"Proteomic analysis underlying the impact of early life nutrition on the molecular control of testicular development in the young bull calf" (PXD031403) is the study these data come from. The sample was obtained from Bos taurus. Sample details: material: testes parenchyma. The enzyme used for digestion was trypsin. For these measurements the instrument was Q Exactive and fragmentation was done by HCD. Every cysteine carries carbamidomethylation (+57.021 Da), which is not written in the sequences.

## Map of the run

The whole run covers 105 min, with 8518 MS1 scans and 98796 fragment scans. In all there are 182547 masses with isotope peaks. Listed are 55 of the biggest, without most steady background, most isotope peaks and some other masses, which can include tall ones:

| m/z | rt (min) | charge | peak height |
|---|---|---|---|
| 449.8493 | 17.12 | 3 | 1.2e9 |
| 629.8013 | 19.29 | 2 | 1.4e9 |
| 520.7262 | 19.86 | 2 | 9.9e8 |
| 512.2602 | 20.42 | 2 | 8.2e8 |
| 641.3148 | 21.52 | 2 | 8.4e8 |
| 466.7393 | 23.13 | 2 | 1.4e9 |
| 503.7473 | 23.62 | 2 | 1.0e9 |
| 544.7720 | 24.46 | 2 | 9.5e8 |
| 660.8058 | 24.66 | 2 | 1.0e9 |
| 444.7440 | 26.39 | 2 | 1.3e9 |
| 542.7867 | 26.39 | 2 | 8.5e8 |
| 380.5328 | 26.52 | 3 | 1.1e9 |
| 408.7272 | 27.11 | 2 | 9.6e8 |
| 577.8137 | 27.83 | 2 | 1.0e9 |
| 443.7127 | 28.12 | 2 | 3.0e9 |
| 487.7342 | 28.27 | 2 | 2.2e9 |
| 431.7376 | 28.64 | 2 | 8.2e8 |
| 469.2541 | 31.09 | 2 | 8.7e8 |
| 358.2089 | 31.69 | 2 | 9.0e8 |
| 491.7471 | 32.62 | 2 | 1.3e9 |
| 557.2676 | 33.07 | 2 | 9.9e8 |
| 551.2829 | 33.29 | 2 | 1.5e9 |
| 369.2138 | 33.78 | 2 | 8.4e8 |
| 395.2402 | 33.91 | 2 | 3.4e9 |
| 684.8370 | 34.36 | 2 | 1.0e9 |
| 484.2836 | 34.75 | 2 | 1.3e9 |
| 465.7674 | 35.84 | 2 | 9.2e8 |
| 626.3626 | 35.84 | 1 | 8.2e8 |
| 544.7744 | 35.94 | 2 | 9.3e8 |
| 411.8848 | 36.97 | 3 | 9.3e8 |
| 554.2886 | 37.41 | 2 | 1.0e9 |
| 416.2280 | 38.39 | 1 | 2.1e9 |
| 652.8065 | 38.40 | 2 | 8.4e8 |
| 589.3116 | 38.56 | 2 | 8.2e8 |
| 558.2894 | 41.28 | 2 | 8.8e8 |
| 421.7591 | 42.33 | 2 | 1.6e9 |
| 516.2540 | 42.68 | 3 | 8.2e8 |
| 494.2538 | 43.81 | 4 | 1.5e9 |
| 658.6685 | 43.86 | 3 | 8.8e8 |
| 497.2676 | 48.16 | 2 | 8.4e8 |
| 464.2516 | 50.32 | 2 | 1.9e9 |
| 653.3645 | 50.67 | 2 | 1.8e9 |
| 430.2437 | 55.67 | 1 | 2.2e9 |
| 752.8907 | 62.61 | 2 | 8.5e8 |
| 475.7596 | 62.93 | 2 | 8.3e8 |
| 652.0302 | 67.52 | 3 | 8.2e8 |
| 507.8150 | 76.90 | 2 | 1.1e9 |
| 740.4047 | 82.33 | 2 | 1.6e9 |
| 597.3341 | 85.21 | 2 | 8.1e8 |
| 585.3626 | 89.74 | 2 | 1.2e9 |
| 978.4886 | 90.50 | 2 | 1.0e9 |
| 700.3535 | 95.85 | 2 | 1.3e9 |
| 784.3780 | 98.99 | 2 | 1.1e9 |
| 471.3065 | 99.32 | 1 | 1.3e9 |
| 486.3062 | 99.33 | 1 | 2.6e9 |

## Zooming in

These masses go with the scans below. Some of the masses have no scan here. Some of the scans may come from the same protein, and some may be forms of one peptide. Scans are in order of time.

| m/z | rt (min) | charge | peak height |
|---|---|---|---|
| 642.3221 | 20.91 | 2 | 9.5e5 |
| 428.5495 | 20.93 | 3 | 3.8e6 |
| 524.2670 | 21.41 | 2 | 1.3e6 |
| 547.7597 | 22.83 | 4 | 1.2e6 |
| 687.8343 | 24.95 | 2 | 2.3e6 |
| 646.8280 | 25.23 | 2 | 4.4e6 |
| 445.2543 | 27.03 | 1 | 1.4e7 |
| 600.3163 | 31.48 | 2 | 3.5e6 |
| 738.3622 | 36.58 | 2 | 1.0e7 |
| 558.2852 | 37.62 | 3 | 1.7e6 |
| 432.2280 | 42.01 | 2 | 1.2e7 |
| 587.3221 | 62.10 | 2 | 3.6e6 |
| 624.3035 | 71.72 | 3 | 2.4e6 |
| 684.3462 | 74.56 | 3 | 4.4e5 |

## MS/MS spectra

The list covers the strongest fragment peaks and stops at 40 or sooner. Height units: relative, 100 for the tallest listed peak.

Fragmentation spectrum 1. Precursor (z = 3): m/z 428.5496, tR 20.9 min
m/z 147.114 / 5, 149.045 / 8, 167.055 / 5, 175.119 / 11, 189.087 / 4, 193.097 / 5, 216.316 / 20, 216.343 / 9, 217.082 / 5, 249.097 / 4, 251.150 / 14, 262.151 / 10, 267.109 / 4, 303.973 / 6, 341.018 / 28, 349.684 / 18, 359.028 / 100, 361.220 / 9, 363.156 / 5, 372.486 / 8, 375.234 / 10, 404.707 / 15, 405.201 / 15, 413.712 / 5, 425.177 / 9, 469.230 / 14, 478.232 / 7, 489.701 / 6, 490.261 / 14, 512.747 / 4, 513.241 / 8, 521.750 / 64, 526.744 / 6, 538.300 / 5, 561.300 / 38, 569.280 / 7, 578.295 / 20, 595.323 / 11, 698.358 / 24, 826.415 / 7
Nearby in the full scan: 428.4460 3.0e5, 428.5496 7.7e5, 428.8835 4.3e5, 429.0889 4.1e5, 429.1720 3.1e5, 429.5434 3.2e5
Fragment annotation: 175.119 = y1+, 189.087 = internal SE-CO, 217.082 = internal SE, 262.151 = y2+, 349.684 = y6++, 361.220 = y3+, 404.707 = y7-H2O++, 405.201 = y7-NH3++, 413.712 = y7++, 469.230 = y8-H2O++, 478.232 = y8++, 490.261 = y4+, 512.747 = y9-H2O++, 513.241 = y9-NH3++, 521.750 = y9++, 561.300 = y5+, 578.295 = y10++, 698.358 = y6+, 826.415 = y7+
Possible peptides: {"GALSEQHAEVSR": "firm"}
Source protein: BICD cargo adaptor 2 (BICD2, G3N3P0)

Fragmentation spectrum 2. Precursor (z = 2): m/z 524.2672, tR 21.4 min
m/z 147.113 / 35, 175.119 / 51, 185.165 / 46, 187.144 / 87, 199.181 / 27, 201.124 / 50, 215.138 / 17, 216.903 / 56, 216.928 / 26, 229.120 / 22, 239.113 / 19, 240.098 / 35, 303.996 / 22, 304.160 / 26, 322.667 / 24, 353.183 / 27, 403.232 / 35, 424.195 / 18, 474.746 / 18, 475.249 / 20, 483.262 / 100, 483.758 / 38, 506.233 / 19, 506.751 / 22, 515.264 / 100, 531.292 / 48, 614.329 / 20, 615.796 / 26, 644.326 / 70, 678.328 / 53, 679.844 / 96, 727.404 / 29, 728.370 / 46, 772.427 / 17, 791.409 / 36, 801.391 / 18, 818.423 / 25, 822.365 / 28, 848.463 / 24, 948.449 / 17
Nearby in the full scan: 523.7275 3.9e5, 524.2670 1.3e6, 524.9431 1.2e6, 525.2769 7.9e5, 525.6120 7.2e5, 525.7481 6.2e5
Fragment annotation: 175.119 = y1+, 239.113 = b2-H2O+, 240.098 = b2-NH3+, 304.160 = y2+, 353.183 = b3-NH3+, 403.232 = y3+, 515.264 = parent-H2O++, 531.292 = y4+, 614.329 = y5-CH4SO+, 678.328 = y5+, 791.409 = y6+
Possible peptides: {"QQLM(ox)QVER": "firm"}
Source protein: BICD cargo adaptor 2 (BICD2, G3N3P0)

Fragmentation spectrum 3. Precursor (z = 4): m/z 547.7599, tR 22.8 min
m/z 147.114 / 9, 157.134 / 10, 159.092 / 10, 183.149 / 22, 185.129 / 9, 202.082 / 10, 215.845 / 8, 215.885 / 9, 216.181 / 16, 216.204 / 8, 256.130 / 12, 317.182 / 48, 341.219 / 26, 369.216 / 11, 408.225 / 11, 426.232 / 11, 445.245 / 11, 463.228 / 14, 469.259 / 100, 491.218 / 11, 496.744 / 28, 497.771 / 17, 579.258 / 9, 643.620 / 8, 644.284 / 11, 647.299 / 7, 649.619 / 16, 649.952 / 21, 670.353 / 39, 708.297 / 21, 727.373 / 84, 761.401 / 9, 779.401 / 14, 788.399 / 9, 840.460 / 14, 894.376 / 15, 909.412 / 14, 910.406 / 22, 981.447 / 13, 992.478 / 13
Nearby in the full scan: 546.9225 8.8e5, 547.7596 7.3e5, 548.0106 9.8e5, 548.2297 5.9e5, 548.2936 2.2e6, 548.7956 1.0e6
Fragment annotation: 147.114 = y1+, 256.130 = y7+++, 369.216 = y4-NH3+, 496.744 = y9++, 647.299 = b12++, 649.619 = y18+++, 649.952 = y18+++ isotope, 992.478 = y9+
Possible peptides: {"IKPPENSEDGEPENHEAPAK": "good"}
Source protein: Cell growth-regulating nucleolar protein (LYAR, A0AAA9RX06)

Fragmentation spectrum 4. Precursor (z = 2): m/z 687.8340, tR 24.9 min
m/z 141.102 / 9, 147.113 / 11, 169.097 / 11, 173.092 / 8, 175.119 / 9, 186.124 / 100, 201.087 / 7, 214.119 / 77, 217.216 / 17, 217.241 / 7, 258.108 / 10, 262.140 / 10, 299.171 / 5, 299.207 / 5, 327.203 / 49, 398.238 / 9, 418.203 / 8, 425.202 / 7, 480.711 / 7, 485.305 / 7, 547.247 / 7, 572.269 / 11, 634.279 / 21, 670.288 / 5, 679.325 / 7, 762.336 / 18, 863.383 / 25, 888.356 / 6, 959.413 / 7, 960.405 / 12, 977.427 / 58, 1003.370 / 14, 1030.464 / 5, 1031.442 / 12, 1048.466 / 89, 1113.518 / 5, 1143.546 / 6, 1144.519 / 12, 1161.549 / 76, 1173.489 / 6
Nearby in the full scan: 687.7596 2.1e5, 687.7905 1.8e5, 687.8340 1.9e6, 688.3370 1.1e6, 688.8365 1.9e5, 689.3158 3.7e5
Fragment annotation: 175.119 = y1+, 186.124 = a2+, 214.119 = b2+, 299.171 = internal LAN, 299.207 = a3+, 327.203 = b3+, 398.238 = b4+, 418.203 = y3+, 547.247 = y4+, 572.269 = y10-H2O++, 634.279 = y5+, 679.325 = parent-NH3++, 762.336 = y6+, 863.383 = y7+, 959.413 = y8-H2O+, 960.405 = y8-NH3+, 977.427 = y8+, 1031.442 = y9-NH3+, 1048.466 = y9+, 1143.546 = y10-H2O+, 1144.519 = y10-NH3+, 1161.549 = y10+
Possible peptides: {"NVLANTQSENER": "firm"}
Source protein: BICD cargo adaptor 2 (BICD2, G3N3P0)

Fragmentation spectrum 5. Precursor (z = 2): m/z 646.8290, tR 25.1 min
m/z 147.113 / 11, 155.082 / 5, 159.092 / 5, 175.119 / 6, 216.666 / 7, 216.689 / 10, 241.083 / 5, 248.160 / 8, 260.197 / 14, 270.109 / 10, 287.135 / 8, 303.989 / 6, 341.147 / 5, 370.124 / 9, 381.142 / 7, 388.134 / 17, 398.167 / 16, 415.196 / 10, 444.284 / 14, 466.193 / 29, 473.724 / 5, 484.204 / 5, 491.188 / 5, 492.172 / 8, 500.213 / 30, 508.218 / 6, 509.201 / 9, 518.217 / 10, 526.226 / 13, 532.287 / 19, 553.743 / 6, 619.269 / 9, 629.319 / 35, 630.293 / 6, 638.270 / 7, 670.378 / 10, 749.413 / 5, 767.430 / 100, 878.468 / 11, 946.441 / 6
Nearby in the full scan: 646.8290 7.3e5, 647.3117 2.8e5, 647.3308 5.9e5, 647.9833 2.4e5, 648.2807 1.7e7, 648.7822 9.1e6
Fragment annotation: 147.113 = y1+, 155.082 = b2+, 248.160 = y2+, 270.109 = b3+, 341.147 = internal PDQ, 381.142 = b4-NH3+, 398.167 = b4+, 444.284 = y4+, 508.218 = b5-H2O+, 509.201 = b5-NH3+, 526.226 = b5+, 670.378 = y6+, 749.413 = y7-H2O+, 767.430 = y7+, 878.468 = y8-NH3+, 946.441 = b9+
Possible peptides: {"GPDQQPPEPVTK": "firm"}
Source protein: Cell growth-regulating nucleolar protein (LYAR, A0AAA9RX06)

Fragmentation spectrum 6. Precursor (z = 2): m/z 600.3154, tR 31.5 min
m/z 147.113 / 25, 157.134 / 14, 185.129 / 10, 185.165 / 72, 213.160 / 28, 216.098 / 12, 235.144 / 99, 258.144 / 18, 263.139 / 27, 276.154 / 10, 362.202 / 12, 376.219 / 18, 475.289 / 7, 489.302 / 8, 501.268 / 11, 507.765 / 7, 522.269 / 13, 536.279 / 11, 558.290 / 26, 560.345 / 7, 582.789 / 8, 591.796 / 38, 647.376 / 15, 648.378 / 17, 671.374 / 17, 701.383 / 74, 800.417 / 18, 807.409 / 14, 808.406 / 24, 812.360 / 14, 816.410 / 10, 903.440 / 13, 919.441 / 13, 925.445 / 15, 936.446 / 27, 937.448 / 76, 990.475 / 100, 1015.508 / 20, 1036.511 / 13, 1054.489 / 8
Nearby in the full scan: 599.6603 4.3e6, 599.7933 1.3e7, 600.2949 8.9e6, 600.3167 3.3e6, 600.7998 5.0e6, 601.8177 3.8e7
Fragment annotation: 147.113 = y1+, 157.134 = a2+, 185.129 = b2+, 501.268 = y5+, 558.290 = y6+, 671.374 = y7+, 800.417 = y8+, 1015.508 = y10+
Possible peptides: {"LASQELGPAADK": "firm"}
Source protein: BICD cargo adaptor 2 (BICD2, G3N3P0)

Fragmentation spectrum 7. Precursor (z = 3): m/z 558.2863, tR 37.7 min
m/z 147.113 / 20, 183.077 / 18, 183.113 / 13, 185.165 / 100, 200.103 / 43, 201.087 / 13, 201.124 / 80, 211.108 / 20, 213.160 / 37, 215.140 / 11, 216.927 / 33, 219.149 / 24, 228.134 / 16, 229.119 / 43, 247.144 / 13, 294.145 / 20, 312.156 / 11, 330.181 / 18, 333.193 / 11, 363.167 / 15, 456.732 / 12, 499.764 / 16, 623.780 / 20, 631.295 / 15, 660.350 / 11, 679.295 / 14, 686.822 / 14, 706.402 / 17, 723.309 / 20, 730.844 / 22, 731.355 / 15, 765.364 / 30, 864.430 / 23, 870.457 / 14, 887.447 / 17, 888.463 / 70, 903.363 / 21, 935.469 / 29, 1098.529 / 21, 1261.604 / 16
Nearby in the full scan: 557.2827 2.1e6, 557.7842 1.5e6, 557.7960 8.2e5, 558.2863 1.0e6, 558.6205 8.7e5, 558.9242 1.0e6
Fragment annotation: 147.113 = y1+, 185.165 = a2+, 213.160 = b2+, 363.167 = internal AQY, 631.295 = y10++, 686.822 = b12-NH3++, 730.844 = y12++, 765.364 = y6+, 864.430 = y7+, 935.469 = y8+, 1098.529 = y9+, 1261.604 = y10+
Possible peptides: {"VLAQYYAVTNEHHK": "firm"}
Source protein: Cell growth-regulating nucleolar protein (LYAR, A0AAA9RX06)

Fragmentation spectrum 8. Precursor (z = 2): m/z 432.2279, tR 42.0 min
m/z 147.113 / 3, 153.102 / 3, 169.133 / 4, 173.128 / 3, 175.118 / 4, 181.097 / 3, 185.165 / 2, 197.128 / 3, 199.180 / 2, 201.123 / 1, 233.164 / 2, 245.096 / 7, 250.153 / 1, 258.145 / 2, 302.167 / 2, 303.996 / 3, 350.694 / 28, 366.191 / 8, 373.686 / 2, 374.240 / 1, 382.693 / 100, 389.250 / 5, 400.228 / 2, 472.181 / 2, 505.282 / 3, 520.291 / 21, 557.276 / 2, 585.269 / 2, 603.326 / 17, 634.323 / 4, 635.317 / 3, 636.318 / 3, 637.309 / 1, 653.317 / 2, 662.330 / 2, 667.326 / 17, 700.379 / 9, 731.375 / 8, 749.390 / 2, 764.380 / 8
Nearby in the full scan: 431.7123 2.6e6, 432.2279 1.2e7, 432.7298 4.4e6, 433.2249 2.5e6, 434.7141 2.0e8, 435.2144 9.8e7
Fragment annotation: 169.133 = a2+, 175.118 = y1+, 197.128 = b2+, 245.096 = internal PM(ox), 350.694 = y6-CH4SO++, 373.686 = y6-H2O++, 382.693 = y6++, 389.250 = y3+, 400.228 = parent-CH4SO++, 520.291 = y4+, 603.326 = y5-CH4SO+, 667.326 = y5+, 700.379 = y6-CH4SO+, 764.380 = y6+
Possible peptides: {"VPM(ox)MTLR": "firm"}
Source protein: Endopin 2C (Q32T06)
Probably mixed in: MPEMNIK [z=2] - 147.113 = y1+, 374.240 = y3+, 505.282 = y4+, 634.323 = y5+, 731.375 = y6+

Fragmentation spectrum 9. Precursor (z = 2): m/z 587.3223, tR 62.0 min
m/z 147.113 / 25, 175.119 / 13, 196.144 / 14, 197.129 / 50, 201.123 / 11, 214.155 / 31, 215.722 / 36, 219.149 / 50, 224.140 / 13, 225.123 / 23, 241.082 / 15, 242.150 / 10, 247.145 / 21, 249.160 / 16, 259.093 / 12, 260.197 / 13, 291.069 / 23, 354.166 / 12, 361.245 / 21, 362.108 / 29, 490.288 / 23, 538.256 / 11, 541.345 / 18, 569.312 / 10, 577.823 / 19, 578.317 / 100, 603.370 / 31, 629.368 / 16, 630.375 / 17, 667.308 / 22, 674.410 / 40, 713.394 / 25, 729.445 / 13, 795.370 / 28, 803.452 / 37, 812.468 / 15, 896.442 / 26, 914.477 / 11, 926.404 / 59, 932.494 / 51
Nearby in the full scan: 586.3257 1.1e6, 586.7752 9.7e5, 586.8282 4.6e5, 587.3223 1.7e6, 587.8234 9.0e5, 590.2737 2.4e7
Fragment annotation: 147.113 = y1+, 214.155 = a2+, 224.140 = b2-H2O+, 225.123 = b2-NH3+, 241.082 = internal EE-H2O, 242.150 = b2+, 259.093 = internal EE, 260.197 = y2+, 354.166 = b3-NH3+, 361.245 = y3+, 490.288 = y4+, 578.317 = parent-H2O++, 603.370 = y5+, 674.410 = y6+, 803.452 = y7+, 896.442 = b8-H2O+, 914.477 = y8-H2O+, 932.494 = y8+
Possible peptides: {"QLEEALETLK": "firm"}
Source protein: BICD cargo adaptor 2 (BICD2, G3N3P0)

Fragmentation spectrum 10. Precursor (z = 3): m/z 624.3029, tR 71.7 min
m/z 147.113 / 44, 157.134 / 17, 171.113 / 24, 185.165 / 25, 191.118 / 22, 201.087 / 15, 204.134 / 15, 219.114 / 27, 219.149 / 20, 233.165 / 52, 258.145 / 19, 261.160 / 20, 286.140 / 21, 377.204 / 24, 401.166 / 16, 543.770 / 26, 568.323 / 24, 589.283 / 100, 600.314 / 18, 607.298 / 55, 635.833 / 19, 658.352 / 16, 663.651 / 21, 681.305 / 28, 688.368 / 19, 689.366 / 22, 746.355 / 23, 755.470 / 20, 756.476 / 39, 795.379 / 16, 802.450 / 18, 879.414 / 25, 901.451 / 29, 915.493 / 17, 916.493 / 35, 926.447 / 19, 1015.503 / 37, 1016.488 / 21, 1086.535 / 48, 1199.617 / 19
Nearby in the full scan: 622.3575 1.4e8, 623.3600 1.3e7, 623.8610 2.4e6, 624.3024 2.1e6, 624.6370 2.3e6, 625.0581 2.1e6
Fragment annotation: 147.113 = y1+, 171.113 = b2+, 204.134 = y2+, 258.145 = a3+, 286.140 = b3+, 401.166 = b4+, 543.770 = y11++, 568.323 = y6+, 600.314 = y12++, 635.833 = y13++, 879.414 = y18++, 901.451 = y9+, 1015.503 = y10+, 1086.535 = y11+, 1199.617 = y12+
Possible peptides: {"LGDDAEALANGFEHGGLGK": "firm"}
Source protein: BICD cargo adaptor 2 (BICD2, G3N3P0)

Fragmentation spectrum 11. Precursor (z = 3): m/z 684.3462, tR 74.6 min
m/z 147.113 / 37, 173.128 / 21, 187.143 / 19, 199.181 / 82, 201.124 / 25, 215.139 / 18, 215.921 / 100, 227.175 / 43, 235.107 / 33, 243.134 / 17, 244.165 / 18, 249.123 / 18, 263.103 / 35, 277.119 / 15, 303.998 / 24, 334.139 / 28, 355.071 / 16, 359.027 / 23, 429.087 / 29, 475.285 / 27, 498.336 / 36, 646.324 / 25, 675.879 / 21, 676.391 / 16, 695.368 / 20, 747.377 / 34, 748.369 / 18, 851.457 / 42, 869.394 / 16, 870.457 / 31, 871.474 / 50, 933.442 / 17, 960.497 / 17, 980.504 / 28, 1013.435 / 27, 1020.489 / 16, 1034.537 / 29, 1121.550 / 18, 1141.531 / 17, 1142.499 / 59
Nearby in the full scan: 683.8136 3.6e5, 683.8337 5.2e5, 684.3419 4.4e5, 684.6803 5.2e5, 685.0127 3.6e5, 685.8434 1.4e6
Fragment annotation: 147.113 = y1+, 199.181 = a2+, 227.175 = b2+, 475.285 = y4+, 960.497 = y8+
Possible peptides: {"LLQDYSELEEENISLQK": "good"}
Source protein: BICD cargo adaptor 2 (BICD2, G3N3P0)

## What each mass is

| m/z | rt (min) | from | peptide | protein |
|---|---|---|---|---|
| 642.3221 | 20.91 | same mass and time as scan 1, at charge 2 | GALSEQHAEVSR | BICD2 |
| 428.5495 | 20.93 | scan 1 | GALSEQHAEVSR | BICD2 |
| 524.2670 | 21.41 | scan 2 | QQLM(ox)QVER | BICD2 |
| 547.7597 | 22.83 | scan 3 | IKPPENSEDGEPENHEAPAK | LYAR |
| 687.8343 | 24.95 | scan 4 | NVLANTQSENER | BICD2 |
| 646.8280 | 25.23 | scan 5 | GPDQQPPEPVTK | LYAR |
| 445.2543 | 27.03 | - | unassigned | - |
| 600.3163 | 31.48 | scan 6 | LASQELGPAADK | BICD2 |
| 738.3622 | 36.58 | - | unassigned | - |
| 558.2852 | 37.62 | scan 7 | VLAQYYAVTNEHHK | LYAR |
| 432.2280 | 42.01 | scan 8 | VPM(ox)MTLR | Endopin 2C (Q32T06) |
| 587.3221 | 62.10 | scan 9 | QLEEALETLK | BICD2 |
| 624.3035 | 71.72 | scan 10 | LGDDAEALANGFEHGGLGK | BICD2 |
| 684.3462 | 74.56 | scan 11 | LLQDYSELEEENISLQK | BICD2 |

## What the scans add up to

- Scans 1, 2, 4, 6, 9, 10 and 11: 7 peptides of BICD cargo adaptor 2 (BICD2, G3N3P0). These scans cover residues 130-141, 177-193, 239-248, 285-303, 343-350, 371-382 and 637-648 of its 805 residues.
- Scans 3, 5 and 7: 3 peptides of Cell growth-regulating nucleolar protein (LYAR, A0AAA9RX06). These scans cover residues 149-160, 290-309 and 339-352 of its 387 residues.